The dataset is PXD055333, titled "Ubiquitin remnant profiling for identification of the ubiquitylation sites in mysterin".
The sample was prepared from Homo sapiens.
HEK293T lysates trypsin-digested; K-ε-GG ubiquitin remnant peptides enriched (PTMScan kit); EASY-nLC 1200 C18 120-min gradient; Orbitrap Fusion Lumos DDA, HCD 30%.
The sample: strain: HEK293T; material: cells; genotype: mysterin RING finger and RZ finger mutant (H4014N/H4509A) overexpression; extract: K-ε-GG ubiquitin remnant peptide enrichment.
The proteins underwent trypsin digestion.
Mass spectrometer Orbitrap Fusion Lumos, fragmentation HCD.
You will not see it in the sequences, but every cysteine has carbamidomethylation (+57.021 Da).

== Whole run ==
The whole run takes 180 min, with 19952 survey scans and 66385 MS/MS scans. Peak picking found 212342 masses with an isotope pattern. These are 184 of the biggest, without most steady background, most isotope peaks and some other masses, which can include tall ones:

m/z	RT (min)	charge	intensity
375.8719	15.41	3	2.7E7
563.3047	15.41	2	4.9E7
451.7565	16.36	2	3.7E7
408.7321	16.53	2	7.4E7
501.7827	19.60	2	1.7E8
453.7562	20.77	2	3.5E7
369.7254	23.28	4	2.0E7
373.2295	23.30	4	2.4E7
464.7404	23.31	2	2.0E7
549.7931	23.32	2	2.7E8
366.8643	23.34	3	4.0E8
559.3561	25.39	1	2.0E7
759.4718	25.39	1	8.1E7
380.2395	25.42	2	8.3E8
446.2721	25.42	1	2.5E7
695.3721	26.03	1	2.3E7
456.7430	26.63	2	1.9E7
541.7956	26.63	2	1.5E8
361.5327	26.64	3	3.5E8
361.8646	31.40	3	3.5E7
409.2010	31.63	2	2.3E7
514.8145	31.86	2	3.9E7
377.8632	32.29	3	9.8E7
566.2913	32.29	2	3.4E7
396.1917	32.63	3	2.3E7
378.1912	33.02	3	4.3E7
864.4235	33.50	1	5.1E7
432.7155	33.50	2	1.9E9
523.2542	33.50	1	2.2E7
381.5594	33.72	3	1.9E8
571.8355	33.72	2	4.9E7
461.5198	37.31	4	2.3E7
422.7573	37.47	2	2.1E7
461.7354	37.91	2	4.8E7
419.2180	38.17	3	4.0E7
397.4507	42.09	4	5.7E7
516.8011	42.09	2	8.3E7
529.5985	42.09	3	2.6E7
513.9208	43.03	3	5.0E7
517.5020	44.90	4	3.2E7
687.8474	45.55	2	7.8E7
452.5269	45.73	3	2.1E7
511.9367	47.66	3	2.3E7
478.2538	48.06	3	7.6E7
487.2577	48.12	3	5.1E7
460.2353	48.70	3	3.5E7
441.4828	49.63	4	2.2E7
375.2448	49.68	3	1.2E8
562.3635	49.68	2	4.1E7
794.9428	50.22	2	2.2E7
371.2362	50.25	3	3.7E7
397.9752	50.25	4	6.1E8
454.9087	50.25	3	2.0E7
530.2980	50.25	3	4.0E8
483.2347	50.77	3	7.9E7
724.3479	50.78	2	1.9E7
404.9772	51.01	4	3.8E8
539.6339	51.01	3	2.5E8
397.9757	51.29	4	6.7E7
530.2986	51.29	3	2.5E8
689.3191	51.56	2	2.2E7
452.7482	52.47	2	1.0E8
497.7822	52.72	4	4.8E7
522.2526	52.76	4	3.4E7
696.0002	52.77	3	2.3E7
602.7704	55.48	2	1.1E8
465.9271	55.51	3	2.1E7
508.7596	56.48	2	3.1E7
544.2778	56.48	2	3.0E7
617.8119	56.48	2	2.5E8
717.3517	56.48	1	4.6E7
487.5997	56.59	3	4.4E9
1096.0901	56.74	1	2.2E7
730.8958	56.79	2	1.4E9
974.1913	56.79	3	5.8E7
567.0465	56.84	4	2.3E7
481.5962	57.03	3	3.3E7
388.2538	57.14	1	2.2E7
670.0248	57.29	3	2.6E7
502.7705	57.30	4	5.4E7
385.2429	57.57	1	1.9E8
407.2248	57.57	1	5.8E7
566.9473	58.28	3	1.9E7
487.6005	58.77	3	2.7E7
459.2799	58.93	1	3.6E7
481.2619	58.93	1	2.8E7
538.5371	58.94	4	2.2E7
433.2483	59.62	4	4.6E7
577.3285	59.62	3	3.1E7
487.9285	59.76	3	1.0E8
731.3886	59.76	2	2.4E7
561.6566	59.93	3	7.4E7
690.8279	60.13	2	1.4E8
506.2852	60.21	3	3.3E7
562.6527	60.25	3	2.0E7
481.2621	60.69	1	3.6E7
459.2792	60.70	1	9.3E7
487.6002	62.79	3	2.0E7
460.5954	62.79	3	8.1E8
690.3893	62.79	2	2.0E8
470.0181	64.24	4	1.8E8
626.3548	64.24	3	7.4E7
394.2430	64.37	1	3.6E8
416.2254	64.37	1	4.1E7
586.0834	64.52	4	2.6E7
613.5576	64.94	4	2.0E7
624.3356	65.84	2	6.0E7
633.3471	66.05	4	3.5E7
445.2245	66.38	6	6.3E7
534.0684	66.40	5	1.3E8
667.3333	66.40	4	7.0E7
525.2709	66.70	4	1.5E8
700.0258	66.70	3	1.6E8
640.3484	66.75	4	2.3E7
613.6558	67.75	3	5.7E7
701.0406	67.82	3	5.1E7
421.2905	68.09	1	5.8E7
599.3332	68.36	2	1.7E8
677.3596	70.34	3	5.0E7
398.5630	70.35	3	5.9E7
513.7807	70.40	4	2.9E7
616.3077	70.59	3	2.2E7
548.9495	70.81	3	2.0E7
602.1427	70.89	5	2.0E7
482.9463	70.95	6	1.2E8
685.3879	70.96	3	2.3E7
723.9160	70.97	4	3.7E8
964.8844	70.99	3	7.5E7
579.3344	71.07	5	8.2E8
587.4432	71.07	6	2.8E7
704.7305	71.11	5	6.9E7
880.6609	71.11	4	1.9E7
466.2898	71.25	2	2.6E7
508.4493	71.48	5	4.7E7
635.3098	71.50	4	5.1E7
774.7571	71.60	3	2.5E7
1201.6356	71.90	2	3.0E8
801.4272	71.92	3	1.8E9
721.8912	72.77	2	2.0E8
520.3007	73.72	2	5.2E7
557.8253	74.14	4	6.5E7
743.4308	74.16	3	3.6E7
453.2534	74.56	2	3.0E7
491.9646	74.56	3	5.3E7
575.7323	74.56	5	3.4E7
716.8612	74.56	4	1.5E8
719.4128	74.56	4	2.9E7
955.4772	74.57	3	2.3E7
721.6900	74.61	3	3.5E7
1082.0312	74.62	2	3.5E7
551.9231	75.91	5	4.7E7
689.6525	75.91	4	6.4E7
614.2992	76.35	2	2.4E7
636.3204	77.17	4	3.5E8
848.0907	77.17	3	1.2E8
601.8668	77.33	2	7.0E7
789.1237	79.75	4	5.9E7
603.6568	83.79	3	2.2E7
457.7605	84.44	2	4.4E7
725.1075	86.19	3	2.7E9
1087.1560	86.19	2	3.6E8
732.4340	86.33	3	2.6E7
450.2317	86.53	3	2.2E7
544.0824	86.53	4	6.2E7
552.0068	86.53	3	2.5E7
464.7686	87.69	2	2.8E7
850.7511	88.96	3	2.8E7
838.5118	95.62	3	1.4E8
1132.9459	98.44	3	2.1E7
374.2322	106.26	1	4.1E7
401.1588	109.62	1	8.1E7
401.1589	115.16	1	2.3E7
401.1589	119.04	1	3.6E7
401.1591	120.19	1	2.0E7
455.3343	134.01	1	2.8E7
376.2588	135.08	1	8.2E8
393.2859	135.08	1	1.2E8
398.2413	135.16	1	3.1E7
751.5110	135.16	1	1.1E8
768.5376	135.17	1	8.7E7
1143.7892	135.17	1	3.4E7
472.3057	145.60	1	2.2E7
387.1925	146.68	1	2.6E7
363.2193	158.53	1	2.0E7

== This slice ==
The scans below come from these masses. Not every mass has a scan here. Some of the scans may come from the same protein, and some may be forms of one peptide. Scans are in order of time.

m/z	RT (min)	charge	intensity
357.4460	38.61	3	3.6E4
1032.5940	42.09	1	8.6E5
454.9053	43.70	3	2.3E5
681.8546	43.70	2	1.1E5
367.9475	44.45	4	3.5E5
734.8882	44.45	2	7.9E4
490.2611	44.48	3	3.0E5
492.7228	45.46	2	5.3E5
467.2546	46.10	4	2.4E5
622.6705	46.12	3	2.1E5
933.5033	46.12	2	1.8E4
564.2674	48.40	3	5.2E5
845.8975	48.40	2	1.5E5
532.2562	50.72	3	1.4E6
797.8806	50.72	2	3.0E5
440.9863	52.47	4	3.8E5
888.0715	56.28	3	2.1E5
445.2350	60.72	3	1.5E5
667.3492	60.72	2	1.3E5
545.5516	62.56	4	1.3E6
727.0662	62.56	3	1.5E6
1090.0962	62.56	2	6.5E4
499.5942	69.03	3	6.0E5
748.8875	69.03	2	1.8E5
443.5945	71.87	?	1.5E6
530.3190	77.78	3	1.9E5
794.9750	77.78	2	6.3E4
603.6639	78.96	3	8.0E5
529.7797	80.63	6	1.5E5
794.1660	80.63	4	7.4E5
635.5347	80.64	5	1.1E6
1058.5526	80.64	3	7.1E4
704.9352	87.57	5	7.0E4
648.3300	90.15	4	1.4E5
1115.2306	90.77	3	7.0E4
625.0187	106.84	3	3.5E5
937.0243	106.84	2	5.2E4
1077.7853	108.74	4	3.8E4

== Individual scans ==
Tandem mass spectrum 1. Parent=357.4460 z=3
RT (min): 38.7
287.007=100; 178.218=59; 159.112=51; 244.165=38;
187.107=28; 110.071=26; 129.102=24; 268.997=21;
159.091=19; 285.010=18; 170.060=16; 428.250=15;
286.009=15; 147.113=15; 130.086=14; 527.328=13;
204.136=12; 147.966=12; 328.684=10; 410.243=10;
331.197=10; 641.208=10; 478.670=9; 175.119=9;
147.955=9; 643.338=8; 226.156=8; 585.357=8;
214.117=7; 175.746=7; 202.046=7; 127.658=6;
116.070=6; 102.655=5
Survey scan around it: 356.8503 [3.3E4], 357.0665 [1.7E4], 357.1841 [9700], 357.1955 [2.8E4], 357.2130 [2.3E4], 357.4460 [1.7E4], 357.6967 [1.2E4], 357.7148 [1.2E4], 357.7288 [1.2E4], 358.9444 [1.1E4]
Fragment ions: none made
Likeliest peptide: unassigned

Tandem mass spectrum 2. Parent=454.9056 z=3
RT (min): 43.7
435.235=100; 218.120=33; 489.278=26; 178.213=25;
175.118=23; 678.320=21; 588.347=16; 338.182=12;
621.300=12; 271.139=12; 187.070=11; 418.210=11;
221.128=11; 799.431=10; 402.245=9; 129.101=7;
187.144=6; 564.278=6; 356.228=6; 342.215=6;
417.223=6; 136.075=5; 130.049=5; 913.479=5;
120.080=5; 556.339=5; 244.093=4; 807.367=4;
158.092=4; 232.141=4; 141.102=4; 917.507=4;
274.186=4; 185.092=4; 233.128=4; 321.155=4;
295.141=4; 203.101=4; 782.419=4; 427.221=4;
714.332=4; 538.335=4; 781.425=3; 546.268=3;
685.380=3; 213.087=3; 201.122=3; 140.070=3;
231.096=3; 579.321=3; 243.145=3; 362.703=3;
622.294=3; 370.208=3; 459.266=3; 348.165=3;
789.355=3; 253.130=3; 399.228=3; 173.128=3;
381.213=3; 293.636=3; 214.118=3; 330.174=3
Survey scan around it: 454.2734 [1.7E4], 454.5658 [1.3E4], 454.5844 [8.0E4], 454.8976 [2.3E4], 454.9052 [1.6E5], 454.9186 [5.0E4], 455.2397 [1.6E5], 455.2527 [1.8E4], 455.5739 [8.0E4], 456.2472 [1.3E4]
Fragment ions: y1+ +R 175.118, y2+ +Y 338.182, y3+ +P 435.235, y3++ 218.120, y4+ +E 564.278, y5+ +G 621.300, y6+ +G 678.320, y7+ +E 807.367, b2+ +LK[+114.0429] 356.228, b4+ +VT 556.339, b5+ +E 685.380, b7+ +GG 799.431, y1-NH3+ 158.092, y2-NH3+ 321.155, y3-H2O+ 417.223, y3-NH3+ 418.210, y4-H2O+ 546.268, y7-H2O+ 789.355, b4-H2O+ 538.335, b6-H2O++ 362.703, b7-H2O+ 781.425, internal VT-CO 173.128, internal EG 187.070, internal VT 201.122, internal TE-CO 203.101, internal TE-H2O 213.087, internal TE 231.096, internal EGG 244.093, internal K[+114.0429]V 342.215, imm Y 136.075
Likeliest peptide: LK[+114.0429]VTEGGEPYR - very high
Protein: Neutral alpha-glucosidase AB (GANAB, Q14697)

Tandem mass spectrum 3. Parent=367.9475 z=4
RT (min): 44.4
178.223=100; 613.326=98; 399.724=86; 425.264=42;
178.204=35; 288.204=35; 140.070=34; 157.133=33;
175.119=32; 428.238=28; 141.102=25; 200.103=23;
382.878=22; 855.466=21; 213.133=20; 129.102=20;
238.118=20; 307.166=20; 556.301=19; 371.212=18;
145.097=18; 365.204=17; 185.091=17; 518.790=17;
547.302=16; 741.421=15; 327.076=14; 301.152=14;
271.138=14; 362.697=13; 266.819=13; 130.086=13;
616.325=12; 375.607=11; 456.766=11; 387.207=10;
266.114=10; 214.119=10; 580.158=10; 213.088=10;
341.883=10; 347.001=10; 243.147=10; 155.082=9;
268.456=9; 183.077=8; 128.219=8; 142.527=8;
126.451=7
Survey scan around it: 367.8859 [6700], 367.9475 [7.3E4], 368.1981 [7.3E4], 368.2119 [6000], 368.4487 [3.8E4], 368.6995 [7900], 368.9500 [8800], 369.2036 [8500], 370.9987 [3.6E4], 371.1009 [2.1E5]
Fragment ions: y1+ +R 175.119, y2+ +I 288.204, y3+ +H 425.264, y3++ 213.133, y4+ +M 556.301, y5+ +G 613.326, y5++ 307.166, y6+ +K[+114.0429] 855.466, y6++ 428.238, b2-H2O+ 213.088, internal AQA 271.138, internal TAQ 301.152
Likeliest peptide: ETAQAIK[+114.0429]GMHIR - very high
Protein: Large ribosomal subunit protein uL22 (RPL17, P18621)

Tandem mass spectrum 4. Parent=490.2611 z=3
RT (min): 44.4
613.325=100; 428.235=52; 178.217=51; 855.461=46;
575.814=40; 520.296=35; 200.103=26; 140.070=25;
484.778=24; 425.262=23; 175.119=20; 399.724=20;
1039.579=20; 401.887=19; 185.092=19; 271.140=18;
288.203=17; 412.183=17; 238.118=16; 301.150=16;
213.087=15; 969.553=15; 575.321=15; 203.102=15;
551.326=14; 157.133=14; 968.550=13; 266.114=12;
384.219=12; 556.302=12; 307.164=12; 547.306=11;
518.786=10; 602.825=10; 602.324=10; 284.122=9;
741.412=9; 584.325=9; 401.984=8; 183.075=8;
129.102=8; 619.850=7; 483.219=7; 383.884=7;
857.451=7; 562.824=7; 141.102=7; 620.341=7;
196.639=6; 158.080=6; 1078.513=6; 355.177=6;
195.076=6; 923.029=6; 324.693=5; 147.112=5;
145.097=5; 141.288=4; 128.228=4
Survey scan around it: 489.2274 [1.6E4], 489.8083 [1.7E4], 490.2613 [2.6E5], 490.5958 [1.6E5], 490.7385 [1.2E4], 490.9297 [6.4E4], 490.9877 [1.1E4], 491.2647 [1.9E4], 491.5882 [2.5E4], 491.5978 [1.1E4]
The same neutral mass as scan 3, at another charge and at about the same time. Recurring here: scan 3's y1+, y2+, y3+, y4+, y5+, y5++, y6+ and y6++.
Fragment ions: y1+ +R 175.119, y2+ +I 288.203, y3+ +H 425.262, y4+ +M 556.302, y5+ +G 613.325, y5++ 307.164, y6+ +K[+114.0429] 855.461, y6++ 428.235, y7+ +I 968.550, y7++ 484.778, y8+ +A 1039.579, y8++ 520.296, y9++ +Q 584.325, y9-NH3++ 575.814, b2-H2O+ 213.087, b3-H2O+ 284.122, b4-H2O+ 412.183, b5-H2O+ 483.219, a2+ 203.102, internal AQ 200.103, internal AQA 271.140, internal TAQ 301.150, y7+ 13C 969.553
Likeliest peptide: ETAQAIK[+114.0429]GMHIR - very high
Protein: Large ribosomal subunit protein uL22 (RPL17, P18621)

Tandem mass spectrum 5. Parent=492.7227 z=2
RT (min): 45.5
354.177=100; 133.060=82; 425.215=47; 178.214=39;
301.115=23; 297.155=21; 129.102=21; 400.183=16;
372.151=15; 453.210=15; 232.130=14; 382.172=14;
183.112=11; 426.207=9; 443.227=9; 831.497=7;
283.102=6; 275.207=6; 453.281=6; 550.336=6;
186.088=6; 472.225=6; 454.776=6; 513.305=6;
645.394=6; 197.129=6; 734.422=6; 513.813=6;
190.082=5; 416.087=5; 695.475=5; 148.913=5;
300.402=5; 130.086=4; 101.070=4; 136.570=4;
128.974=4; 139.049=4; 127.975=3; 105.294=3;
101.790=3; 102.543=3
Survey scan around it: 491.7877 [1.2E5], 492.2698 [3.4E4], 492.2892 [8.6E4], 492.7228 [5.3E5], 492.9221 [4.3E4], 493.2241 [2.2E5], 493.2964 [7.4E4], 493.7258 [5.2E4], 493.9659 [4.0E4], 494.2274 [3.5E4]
Fragment ions: none made
Likeliest peptide: no peptide assigned
Seems to contain ions of: KNPLPPSVGVVDKK (3+, m/z 493.30): y2+ 275.207, b4+ 453.281, b5+ 550.336, y6+ 645.394, b7+ 734.422, y8+ 831.497

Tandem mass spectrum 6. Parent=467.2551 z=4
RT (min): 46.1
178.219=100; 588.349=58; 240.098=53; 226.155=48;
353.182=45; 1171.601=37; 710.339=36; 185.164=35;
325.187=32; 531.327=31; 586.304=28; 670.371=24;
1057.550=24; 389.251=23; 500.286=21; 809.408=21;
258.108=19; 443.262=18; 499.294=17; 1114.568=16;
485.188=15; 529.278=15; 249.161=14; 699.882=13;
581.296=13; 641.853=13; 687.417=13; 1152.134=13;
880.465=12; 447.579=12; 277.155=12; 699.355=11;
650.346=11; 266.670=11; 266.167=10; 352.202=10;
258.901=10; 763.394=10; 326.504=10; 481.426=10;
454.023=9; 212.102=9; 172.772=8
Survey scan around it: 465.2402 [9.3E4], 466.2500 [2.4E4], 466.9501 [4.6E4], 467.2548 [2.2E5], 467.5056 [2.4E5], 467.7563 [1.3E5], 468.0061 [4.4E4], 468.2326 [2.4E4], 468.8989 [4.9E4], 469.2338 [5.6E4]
Fragment ions: y2+ +K[+114.0429]K 389.251, y4+ +AQ 588.349, y5+ +V 687.417, y9+ 1171.601, y9++ 586.304, y10++ +K 650.346, b2+ +EQ 258.108, y3-NH3+ 500.286, b2-H2O+ 240.098, b3-H2O+ 353.182, b10-H2O++ 581.296, internal PEEE 485.188, internal PKPEEE 710.339
Likeliest peptide: EQIVPKPEEEVAQK[+114.0429]K - high; alternatively EQIVPKPEEEVAQKK[+114.0429] - very low
Protein: Large ribosomal subunit protein uL22 (RPL17, P18621)

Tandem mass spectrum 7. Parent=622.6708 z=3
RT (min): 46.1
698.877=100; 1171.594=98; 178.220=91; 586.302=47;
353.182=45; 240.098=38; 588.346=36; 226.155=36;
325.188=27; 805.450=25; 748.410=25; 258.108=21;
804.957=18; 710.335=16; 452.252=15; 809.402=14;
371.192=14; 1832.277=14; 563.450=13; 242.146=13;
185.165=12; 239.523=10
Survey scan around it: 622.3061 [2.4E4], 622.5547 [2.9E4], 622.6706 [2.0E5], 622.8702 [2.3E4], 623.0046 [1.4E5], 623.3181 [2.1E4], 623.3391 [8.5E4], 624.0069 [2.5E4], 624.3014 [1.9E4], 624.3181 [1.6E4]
Same neutral mass as scan 6, in a different charge state and at about the same time. Recurring here: that scan's b2+, y4+, y9+ and y9++.
Fragment ions: y4+ 588.346, y9+ 1171.594, y9++ 586.302, y11++ +PK 698.877, y12++ +V 748.410, y13++ +I 804.957, b2+ +EQ 258.108, b3+ +I 371.192, b2-H2O+ 240.098, b3-H2O+ 353.182, b4-H2O+ 452.252, internal PK 226.155, internal PKPEEE 710.335
Likeliest peptide: EQIVPKPEEEVAQK[+114.0429]K - moderate; alternatively EQIVPKPEEEVAQKK[+114.0429] - very low
Protein: Large ribosomal subunit protein uL22 (RPL17, P18621)

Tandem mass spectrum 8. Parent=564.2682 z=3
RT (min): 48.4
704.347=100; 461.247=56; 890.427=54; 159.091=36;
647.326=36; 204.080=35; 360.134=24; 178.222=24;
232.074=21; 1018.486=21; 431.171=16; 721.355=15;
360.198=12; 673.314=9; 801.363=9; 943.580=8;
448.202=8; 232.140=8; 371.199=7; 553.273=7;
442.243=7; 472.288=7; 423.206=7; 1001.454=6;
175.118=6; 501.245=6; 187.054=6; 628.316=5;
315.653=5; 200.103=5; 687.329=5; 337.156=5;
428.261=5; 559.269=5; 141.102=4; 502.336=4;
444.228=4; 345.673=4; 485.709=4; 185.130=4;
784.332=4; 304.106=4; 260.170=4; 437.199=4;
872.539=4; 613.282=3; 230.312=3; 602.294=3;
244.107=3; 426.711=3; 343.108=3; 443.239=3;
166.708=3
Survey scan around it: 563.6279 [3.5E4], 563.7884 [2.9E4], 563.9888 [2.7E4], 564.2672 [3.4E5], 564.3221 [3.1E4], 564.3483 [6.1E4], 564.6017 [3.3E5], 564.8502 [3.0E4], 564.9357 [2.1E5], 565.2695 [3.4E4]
Fragment ions: y1+ +R 175.118, y2+ +G 232.140, y3+ +Q 360.198, y4+ +T 461.247, y5+ +W 647.326, y6+ +G 704.347, y7+ +W 890.427, y8+ +Q 1018.486, b2+ +CA 232.074, b3+ +Q 360.134, b4+ +A 431.171, b5+ +K[+114.0429] 673.314, b5++ 337.156, b6+ +Q 801.363, y4-H2O+ 443.239, y5-NH3++ 315.653, y7-NH3++ 437.199, y8-NH3+ 1001.454, y11-H2O++ 721.355, b3-NH3+ 343.108, b6-NH3+ 784.332, b7-NH3++ 485.709, a2+ 204.080, internal AQ 200.103, internal WG 244.107, internal QAK[+114.0429] 442.243, internal AK[+114.0429]QW 628.316, imm W 159.091
Likeliest peptide: CAQAK[+114.0429]QWGWTQGR - very high
Protein: Large ribosomal subunit protein uL22 (RPL17, P18621)

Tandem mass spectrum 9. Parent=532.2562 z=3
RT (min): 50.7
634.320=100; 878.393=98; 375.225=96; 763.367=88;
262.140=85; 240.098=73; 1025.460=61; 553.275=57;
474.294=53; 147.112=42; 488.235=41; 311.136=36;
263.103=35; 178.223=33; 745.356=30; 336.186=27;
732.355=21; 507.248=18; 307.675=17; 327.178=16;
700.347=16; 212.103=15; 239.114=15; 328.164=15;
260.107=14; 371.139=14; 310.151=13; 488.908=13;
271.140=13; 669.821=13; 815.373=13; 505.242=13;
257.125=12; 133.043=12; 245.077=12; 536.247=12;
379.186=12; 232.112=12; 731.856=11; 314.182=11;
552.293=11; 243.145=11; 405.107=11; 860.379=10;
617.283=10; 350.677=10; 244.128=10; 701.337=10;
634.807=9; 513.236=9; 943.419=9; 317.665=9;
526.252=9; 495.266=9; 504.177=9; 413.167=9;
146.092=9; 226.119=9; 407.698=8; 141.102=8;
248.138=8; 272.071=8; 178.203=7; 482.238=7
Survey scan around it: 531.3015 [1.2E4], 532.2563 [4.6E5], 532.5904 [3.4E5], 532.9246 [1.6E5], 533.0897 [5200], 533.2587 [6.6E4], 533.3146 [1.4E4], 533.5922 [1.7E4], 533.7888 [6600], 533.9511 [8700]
Fragment ions: y1+ +K 147.112, y2+ +D 262.140, y3+ +L 375.225, y4+ +V 474.294, y5+ +C 634.320, y5++ 317.665, y6+ +E 763.367, y7+ +D 878.393, y8+ +F 1025.460, y8++ 513.236, y10++ +AK[+114.0429] 669.821, b2+ +QQ 257.125, b3+ +A 328.164, y2-H2O+ 244.128, y6-H2O+ 745.356, y7-H2O+ 860.379, b2-H2O+ 239.114, b2-NH3+ 240.098, b3-H2O+ 310.151, b3-NH3+ 311.136, b4-H2O+ 552.293, b4-NH3+ 553.275, b5-NH3+ 700.347, b5-NH3++ 350.677, b6-NH3+ 815.373, b6-H2O++ 407.698, b7-H2O+ 943.419, precursor-H2O+++ 526.252, internal CV-CO 232.112, internal DE 245.077, internal CV 260.107, internal FD 263.103, internal AK[+114.0429] 314.182, internal DEC 405.107, internal DECV 504.177, internal K[+114.0429]FD 505.242, imm C(cam) 133.043
Likeliest peptide: QQAK[+114.0429]FDECVLDK - very high
Protein: NADH dehydrogenase [ubiquinone] 1 alpha subcomplex subunit 8 (NDUFA8, P51970)

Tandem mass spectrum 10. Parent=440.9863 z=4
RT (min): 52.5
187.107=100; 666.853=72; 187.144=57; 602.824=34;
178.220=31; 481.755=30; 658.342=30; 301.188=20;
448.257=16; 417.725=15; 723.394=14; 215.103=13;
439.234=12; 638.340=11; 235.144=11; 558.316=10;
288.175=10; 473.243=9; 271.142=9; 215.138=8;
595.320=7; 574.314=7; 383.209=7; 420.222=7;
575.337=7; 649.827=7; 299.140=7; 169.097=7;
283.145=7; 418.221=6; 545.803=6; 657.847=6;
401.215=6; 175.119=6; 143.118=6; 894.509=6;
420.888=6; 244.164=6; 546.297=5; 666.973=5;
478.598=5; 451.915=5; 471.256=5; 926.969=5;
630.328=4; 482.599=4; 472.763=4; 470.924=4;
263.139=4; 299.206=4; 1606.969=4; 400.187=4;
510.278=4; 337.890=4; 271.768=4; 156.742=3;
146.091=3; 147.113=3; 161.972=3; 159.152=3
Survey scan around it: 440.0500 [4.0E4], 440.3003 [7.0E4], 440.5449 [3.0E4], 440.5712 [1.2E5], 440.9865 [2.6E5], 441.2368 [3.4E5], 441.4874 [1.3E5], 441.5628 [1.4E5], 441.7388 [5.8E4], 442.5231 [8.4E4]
Fragment ions: y1+ +R 175.119, y4+ +PFR 575.337, y4++ 288.175, y6++ +CV 417.725, y7++ +Q 481.755, y8++ +K[+114.0429] 602.824, y9++ +Q 666.853, y10++ +L 723.394, y10+++ 482.599, b2+ +DV 215.103, y4-NH3+ 558.316, y7-NH3++ 473.243, y9-NH3++ 658.342, a2+ 187.107, internal TL-CO 187.144, internal TL 215.138
Likeliest peptide: DVTLQK[+114.0429]QCVPFRR - very high
Protein: Large ribosomal subunit protein uL22 (RPL17, P18621)

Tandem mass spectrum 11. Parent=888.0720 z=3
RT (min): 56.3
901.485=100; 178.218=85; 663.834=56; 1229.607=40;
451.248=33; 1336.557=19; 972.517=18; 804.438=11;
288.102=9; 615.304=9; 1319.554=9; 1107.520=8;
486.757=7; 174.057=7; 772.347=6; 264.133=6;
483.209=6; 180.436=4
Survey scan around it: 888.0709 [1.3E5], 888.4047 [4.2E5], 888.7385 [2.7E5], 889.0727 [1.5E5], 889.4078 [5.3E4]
Fragment ions: b7+ 901.485, b7++ 451.248, b8+ +A 972.517, b8++ 486.757, b20++ 1107.520
Likeliest peptide: WVKAMERAASGWSPSWPNDGDLSD - low
Protein: FYVE, RhoGEF and PH domain-containing protein 2 (FGD2, Q7Z6J4), if the peptide is right

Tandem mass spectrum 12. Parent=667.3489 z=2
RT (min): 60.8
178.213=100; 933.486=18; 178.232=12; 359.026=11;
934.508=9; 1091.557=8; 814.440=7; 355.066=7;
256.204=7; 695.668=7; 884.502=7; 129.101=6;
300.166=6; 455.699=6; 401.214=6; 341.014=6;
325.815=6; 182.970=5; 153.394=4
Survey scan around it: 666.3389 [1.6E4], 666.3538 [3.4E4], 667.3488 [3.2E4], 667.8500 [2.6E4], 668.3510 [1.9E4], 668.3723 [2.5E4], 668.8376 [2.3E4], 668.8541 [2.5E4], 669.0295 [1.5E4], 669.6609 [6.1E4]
Fragment ions: y8+ 933.486, y10+ +GT 1091.557, b2+ +K[+114.0429]G 300.166, b3+ +T 401.214, y1-H2O+ 129.101, b8-NH3++ 455.699
Likeliest peptide: K[+114.0429]GTPWEGGLFK - high
Protein: SUMO-conjugating enzyme UBC9 (UBE2I, P63279)

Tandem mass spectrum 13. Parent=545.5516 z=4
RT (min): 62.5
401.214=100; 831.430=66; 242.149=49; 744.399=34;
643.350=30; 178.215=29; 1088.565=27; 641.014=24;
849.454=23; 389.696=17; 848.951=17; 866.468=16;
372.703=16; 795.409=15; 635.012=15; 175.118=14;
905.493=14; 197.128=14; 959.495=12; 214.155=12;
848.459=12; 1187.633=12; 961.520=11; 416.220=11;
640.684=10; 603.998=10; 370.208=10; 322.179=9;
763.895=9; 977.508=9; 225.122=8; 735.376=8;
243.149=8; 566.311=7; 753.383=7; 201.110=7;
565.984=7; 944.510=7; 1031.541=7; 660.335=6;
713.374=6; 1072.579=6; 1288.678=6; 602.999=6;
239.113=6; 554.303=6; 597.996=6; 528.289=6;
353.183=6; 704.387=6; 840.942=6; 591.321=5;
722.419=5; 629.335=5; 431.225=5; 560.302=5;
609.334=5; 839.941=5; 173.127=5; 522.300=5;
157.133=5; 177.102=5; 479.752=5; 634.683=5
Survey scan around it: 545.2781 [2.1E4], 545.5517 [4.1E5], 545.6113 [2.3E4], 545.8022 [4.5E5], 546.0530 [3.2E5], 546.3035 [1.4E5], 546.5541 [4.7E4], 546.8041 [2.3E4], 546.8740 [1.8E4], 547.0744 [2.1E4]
Fragment ions: y1+ +R 175.118, y3+ +PE 401.214, y3++ 201.110, y4+ +K[+114.0429] 643.350, y4++ 322.179, y5+ +T 744.399, y5++ 372.703, y6+ +S 831.430, y6++ 416.220, y7+ +L 944.510, y8+ +S 1031.541, y9+ +G 1088.565, y10+ +V 1187.633, y11+ +T 1288.678, y12++ +H 713.374, y13++ +T 763.895, y15++ +GI 848.951, y16++ +L 905.493, y16+++ 603.998, b3+ +GAI 242.149, b4+ +Q 370.208, y15-H2O++ 839.941, b4-NH3+ 353.183, b6-H2O+ 522.300, b13-H2O++ 609.334, a3+ 214.155, internal TH 239.113, internal STK[+114.0429] 431.225, y15++ 13C 849.454
Likeliest peptide: GAIQLGITHTVGSLSTK[+114.0429]PER - very high
Protein: Phosphatidylinositol 4-phosphate 5-kinase type-1 alpha (PIP5K1A, Q99755)

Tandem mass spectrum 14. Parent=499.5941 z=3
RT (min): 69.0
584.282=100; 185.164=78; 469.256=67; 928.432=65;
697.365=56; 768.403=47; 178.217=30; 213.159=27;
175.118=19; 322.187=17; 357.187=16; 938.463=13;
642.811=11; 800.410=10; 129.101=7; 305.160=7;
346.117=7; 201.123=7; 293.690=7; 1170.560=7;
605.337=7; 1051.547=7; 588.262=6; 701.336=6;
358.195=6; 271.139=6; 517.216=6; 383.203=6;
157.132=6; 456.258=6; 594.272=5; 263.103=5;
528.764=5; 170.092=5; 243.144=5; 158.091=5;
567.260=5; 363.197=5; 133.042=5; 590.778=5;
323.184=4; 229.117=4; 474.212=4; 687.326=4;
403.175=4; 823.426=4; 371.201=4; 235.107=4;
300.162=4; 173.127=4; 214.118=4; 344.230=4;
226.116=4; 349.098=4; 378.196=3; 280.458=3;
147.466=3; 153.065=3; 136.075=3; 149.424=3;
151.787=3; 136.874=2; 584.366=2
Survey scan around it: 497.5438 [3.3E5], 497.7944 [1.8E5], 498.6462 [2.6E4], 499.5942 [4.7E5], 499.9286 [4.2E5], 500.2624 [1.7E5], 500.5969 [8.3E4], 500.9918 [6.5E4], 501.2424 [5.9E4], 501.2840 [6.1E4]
Fragment ions: y1+ +R 175.118, y2+ +F 322.187, y3+ +F 469.256, y4+ +D 584.282, y5+ +L 697.365, y6+ +A 768.403, y7+ +C 928.432, y9++ +NK[+114.0429] 642.811, b2+ +LV 213.159, b6+ 800.410, y1-NH3+ 158.091, y2-NH3+ 305.160, y4-NH3+ 567.260, a2+ 185.164, internal LD-CO 201.123, internal VN 214.118, internal LD 229.117, internal DF-CO 235.107, internal DF 263.103, internal NK[+114.0429] 357.187, internal K[+114.0429]C 403.175, internal VNK[+114.0429] 456.258, internal K[+114.0429]CA 474.212, internal NK[+114.0429]C 517.216, imm C(cam) 133.042
Likeliest peptide: LVNK[+114.0429]CALDFFR - very high
Protein: NADH dehydrogenase [ubiquinone] 1 alpha subcomplex subunit 8 (NDUFA8, P51970)

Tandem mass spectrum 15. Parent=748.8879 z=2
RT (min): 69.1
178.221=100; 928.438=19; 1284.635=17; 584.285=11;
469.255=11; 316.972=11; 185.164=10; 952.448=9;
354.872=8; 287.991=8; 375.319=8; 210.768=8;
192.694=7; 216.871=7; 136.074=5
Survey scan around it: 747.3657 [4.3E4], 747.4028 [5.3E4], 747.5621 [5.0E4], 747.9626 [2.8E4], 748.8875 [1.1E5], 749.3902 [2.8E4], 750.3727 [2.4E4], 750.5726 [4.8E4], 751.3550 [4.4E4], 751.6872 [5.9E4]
Same neutral mass as scan 14, at another charge and at about the same time. Shared peaks include scan 14's y3+, y4+ and y7+.
Fragment ions: y3+ +FFR 469.255, y4+ +D 584.285, y7+ +CAL 928.438, y9+ +NK[+114.0429] 1284.635, a2+ 185.164
Likeliest peptide: LVNK[+114.0429]CALDFFR - high
Protein: NADH dehydrogenase [ubiquinone] 1 alpha subcomplex subunit 8 (NDUFA8, P51970)

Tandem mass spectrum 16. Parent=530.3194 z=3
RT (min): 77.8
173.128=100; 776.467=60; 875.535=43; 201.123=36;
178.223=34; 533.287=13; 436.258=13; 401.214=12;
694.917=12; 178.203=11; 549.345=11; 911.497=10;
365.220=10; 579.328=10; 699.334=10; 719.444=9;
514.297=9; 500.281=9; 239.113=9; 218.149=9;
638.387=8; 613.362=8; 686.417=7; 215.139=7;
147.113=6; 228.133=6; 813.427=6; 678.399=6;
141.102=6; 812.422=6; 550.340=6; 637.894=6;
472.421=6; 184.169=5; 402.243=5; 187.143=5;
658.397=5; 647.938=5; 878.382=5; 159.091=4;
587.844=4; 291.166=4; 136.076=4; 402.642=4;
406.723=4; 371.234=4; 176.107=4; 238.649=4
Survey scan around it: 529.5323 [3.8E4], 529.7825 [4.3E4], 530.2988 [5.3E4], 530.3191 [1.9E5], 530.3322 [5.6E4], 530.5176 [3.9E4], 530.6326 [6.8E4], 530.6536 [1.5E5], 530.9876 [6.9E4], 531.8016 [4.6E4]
Fragment ions: y1+ +K 147.113, y2+ +A 218.149, y3+ +F 365.220, y4+ +A 436.258, y5+ +L 549.345, y7+ +GL 719.444, y8+ +G 776.467, y9+ +V 875.535, y11++ +GK[+114.0429] 587.844, y12++ +T 638.387, y13++ +L 694.917, b2+ +TV 201.123, b13++ 686.417, y11-NH3++ 579.328, a2+ 173.128, internal LT-CO 187.143, internal LT 215.139, internal GGL 228.133, internal TGK[+114.0429] 401.214, internal TGK[+114.0429]V 500.281, internal LTGK[+114.0429] 514.297
Likeliest peptide: TVLTGK[+114.0429]VGGLLAFAK - very high
Protein: DNA polymerase delta catalytic subunit (POLD1, P28340)

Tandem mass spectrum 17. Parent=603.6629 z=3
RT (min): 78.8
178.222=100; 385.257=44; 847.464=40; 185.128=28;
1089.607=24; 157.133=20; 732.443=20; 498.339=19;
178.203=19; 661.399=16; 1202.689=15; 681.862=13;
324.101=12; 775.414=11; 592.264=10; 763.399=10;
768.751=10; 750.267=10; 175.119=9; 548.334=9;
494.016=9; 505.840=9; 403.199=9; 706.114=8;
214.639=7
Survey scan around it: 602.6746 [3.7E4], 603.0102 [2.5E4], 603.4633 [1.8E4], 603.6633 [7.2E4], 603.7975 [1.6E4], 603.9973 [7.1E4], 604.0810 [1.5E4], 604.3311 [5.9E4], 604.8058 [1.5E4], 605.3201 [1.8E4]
Fragment ions: y1+ +R 175.119, y3+ +PL 385.257, y4+ +L 498.339, y5+ +Y 661.399, y6+ +A 732.443, y7+ +D 847.464, y8+ +K[+114.0429] 1089.607, y9+ +L 1202.689, y10++ +C 681.862, y11++ +Y 763.399, b2+ +LA 185.128, a2+ 157.133, internal YC 324.101
Likeliest peptide: LAVYCLK[+114.0429]DAYLPLR - very high
Protein: DNA polymerase delta catalytic subunit (POLD1, P28340)

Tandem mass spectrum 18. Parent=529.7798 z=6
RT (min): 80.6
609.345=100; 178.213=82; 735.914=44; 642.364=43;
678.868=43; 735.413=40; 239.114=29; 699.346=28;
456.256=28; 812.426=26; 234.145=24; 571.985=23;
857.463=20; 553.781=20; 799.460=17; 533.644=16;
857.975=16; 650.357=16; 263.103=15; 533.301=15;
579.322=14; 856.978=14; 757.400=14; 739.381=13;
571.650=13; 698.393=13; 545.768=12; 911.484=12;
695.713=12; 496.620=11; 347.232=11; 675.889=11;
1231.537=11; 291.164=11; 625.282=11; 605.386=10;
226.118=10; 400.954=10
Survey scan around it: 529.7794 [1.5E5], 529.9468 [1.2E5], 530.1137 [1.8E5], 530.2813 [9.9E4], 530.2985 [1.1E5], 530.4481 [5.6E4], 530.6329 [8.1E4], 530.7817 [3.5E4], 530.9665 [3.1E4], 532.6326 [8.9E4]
Fragment ions: y2+ +SK 234.145, y3+ +L 347.232, y5+ +GE 533.301, y11++ 650.357, y12++ +G 678.868, y13++ +L 735.413, y14++ +K 799.460, y15++ +D 856.978, y15+++ 571.650, y16+++ +L 609.345, y17+++ +V 642.364, y18+++ +C 695.713, b4+ 456.256, b5+ +K[+114.0429] 698.393, b9++ 625.282, b9-H2O+ 1231.537, internal FD 263.103, y15+++ 13C 571.985, y13++ 13C 735.914
Likeliest peptide: KQQAK[+114.0429]FDECVLDKLGWVRPDLGELSK - high
Protein: NADH dehydrogenase [ubiquinone] 1 alpha subcomplex subunit 8 (NDUFA8, P51970)

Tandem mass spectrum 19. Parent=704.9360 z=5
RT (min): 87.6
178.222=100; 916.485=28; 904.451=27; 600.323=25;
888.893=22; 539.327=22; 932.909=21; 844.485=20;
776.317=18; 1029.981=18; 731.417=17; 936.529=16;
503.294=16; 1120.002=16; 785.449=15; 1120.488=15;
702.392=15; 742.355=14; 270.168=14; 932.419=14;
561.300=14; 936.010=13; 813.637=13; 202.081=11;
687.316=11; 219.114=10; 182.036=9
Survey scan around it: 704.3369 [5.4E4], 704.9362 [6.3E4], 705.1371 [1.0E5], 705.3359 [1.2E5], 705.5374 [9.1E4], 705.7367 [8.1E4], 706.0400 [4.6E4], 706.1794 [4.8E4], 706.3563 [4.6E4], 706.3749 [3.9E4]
Fragment ions: y6+ 776.317, y15++ 888.893, y16++ +S 932.419, y19++ +DFL 1120.002, b7+ 742.355
Likeliest peptide: HMSVSSIK[+114.0429]QAVDFLSNEGHIYSTVDDDHFK - low
Protein: Replication protein A 32 kDa subunit (RPA2, P15927), if the peptide is right

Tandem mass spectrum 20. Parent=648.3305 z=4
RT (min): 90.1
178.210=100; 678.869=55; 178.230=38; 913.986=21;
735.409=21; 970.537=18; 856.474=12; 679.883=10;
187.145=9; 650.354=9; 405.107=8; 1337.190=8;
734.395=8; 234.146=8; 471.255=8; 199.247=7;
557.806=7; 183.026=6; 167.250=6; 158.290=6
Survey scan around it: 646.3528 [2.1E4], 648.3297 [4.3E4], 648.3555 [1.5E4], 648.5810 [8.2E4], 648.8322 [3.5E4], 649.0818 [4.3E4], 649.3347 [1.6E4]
Compared with scan 18, this peptide measures about 583.34 Da lighter. Recurring here: that scan's y2+, y11++, y12++ and y13++.
Fragment ions: y2+ +SK 234.146, y11++ 650.354, y12++ +G 678.869, y13++ +L 735.409, y14++ +K[+114.0429] 856.474, y15++ +D 913.986, y16++ +L 970.537, internal DEC 405.107, internal LDK[+114.0429] 471.255
Likeliest peptide: FDECVLDK[+114.0429]LGWVRPDLGELSK - high
Protein: NADH dehydrogenase [ubiquinone] 1 alpha subcomplex subunit 8 (NDUFA8, P51970)

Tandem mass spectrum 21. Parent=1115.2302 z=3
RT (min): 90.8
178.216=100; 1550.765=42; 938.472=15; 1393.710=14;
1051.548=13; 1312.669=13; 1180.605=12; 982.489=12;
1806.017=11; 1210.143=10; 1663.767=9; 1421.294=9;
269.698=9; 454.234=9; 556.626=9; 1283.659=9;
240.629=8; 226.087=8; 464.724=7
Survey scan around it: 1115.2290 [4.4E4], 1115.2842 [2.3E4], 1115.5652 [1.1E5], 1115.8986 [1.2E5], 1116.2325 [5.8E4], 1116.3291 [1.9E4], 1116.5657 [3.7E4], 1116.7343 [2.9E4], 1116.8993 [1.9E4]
Fragment ions: y9+ 938.472, y10+ +I 1051.548, y11+ +E 1180.605, y14+ +PCL 1550.765, y22++ 1210.143, y23++ +F 1283.659, y25++ +YG 1393.710
Likeliest peptide: VSANSVYGFTGAQVGK[+114.0429]LPCLEISQSVTGFGR - low
Protein: DNA polymerase delta catalytic subunit (POLD1, P28340), if the peptide is right

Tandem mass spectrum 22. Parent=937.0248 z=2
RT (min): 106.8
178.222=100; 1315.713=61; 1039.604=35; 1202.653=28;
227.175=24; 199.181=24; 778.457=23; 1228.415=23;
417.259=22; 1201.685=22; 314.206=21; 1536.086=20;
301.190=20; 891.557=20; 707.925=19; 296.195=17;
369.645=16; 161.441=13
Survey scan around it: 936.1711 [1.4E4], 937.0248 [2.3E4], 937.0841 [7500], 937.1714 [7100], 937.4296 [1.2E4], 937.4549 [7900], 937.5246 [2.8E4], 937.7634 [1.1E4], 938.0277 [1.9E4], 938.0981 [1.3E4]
Fragment ions: y3+ +GPK 301.190, y7+ 778.457, y8+ +L 891.557, y10+ +YF 1201.685, y11+ +N 1315.713, b2+ +II 227.175, b3+ +S 314.206, b3-H2O+ 296.195, a2+ 199.181
Likeliest peptide: IISMLNYFLQHLVGPK - high
Protein: Ubiquitin conjugation factor E4 A (UBE4A, Q14139)

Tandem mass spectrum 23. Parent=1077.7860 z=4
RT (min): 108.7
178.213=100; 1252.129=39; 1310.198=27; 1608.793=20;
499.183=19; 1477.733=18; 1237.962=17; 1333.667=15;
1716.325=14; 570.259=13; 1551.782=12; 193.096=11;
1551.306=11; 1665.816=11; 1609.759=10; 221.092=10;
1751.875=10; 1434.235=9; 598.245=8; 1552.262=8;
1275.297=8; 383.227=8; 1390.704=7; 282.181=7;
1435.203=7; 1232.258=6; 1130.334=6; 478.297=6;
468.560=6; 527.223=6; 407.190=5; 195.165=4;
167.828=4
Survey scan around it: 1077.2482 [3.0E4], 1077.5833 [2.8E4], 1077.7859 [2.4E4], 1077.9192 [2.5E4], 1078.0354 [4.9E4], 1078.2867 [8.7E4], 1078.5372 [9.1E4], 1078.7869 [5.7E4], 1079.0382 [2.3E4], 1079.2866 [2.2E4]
Fragment ions: y22++ 1252.129, y23++ +Y 1333.667, b2+ +GY 221.092, b4+ +YD 499.183, b5+ +V 598.245, a2+ 193.096, a5+ 570.259, internal PIA 282.181, internal PIAT 383.227
Likeliest peptide: GYYDVPIATLDFSSLYPSIMMAHNLCYTTLLRPGTAQK - low
Protein: DNA polymerase delta catalytic subunit (POLD1, P28340), if the peptide is right

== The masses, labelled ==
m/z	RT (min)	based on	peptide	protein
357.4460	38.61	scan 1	unknown	-
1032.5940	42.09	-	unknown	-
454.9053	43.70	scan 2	LK[+114.0429]VTEGGEPYR	GANAB
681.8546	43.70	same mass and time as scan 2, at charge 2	LK[+114.0429]VTEGGEPYR	GANAB
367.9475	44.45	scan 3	ETAQAIK[+114.0429]GMHIR	RPL17
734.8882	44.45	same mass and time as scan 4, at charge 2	ETAQAIK[+114.0429]GMHIR	RPL17
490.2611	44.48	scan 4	ETAQAIK[+114.0429]GMHIR	RPL17
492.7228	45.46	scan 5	unknown	-
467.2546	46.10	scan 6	EQIVPKPEEEVAQK[+114.0429]K (site uncertain)	RPL17
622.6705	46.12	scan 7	EQIVPKPEEEVAQK[+114.0429]K (site uncertain)	RPL17
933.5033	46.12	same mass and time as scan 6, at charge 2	EQIVPKPEEEVAQK[+114.0429]K (site uncertain)	RPL17
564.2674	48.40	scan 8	CAQAK[+114.0429]QWGWTQGR	RPL17
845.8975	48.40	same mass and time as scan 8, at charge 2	CAQAK[+114.0429]QWGWTQGR	RPL17
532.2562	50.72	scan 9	QQAK[+114.0429]FDECVLDK	NDUFA8
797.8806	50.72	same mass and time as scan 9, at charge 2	QQAK[+114.0429]FDECVLDK	NDUFA8
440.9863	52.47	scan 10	DVTLQK[+114.0429]QCVPFRR	RPL17
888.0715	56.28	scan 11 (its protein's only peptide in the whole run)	WVKAMERAASGWSPSWPNDGDLSD (uncertain)	FGD2, if the peptide is right (rests on one peptide)
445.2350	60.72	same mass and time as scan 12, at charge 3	K[+114.0429]GTPWEGGLFK	UBE2I
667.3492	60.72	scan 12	K[+114.0429]GTPWEGGLFK	UBE2I
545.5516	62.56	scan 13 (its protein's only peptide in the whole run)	GAIQLGITHTVGSLSTK[+114.0429]PER	PIP5K1A (rests on one peptide)
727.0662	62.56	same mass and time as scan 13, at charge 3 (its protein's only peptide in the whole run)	GAIQLGITHTVGSLSTK[+114.0429]PER	PIP5K1A (rests on one peptide)
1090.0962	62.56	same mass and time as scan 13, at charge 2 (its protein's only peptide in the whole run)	GAIQLGITHTVGSLSTK[+114.0429]PER	PIP5K1A (rests on one peptide)
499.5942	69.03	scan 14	LVNK[+114.0429]CALDFFR	NDUFA8
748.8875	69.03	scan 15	LVNK[+114.0429]CALDFFR	NDUFA8
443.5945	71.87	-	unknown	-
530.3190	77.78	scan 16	TVLTGK[+114.0429]VGGLLAFAK	POLD1
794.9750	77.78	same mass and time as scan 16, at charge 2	TVLTGK[+114.0429]VGGLLAFAK	POLD1
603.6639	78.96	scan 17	LAVYCLK[+114.0429]DAYLPLR	POLD1
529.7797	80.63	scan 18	KQQAK[+114.0429]FDECVLDKLGWVRPDLGELSK	NDUFA8
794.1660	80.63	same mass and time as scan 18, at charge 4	KQQAK[+114.0429]FDECVLDKLGWVRPDLGELSK	NDUFA8
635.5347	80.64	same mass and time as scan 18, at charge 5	KQQAK[+114.0429]FDECVLDKLGWVRPDLGELSK	NDUFA8
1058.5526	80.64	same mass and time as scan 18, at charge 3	KQQAK[+114.0429]FDECVLDKLGWVRPDLGELSK	NDUFA8
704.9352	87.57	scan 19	HMSVSSIK[+114.0429]QAVDFLSNEGHIYSTVDDDHFK (uncertain)	RPA2, if the peptide is right
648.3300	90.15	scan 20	FDECVLDK[+114.0429]LGWVRPDLGELSK	NDUFA8
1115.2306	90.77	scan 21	VSANSVYGFTGAQVGK[+114.0429]LPCLEISQSVTGFGR (uncertain)	POLD1, if the peptide is right
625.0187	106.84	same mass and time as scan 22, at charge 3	IISMLNYFLQHLVGPK	UBE4A
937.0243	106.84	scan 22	IISMLNYFLQHLVGPK	UBE4A
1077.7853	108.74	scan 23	GYYDVPIATLDFSSLYPSIMMAHNLCYTTLLRPGTAQK (uncertain)	POLD1, if the peptide is right

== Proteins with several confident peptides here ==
- Scans 3, 4, 6, 7, 8 and 10: 4 peptides of Large ribosomal subunit protein uL22 (RPL17, P18621). These scans cover residues 31-42, 50-62, 70-82 and 154-168 of its 184 residues.
- Scans 9, 14, 15, 18 and 20: 4 peptides of NADH dehydrogenase [ubiquinone] 1 alpha subcomplex subunit 8 (NDUFA8, P51970). These scans cover residues 62-72 and 102-127 of its 172 residues.
- Scans 16 and 17: 2 peptides of DNA polymerase delta catalytic subunit (POLD1, P28340). These scans cover residues 508-521 and 993-1007 of its 1107 residues. Scans 21 and 23 may belong here too.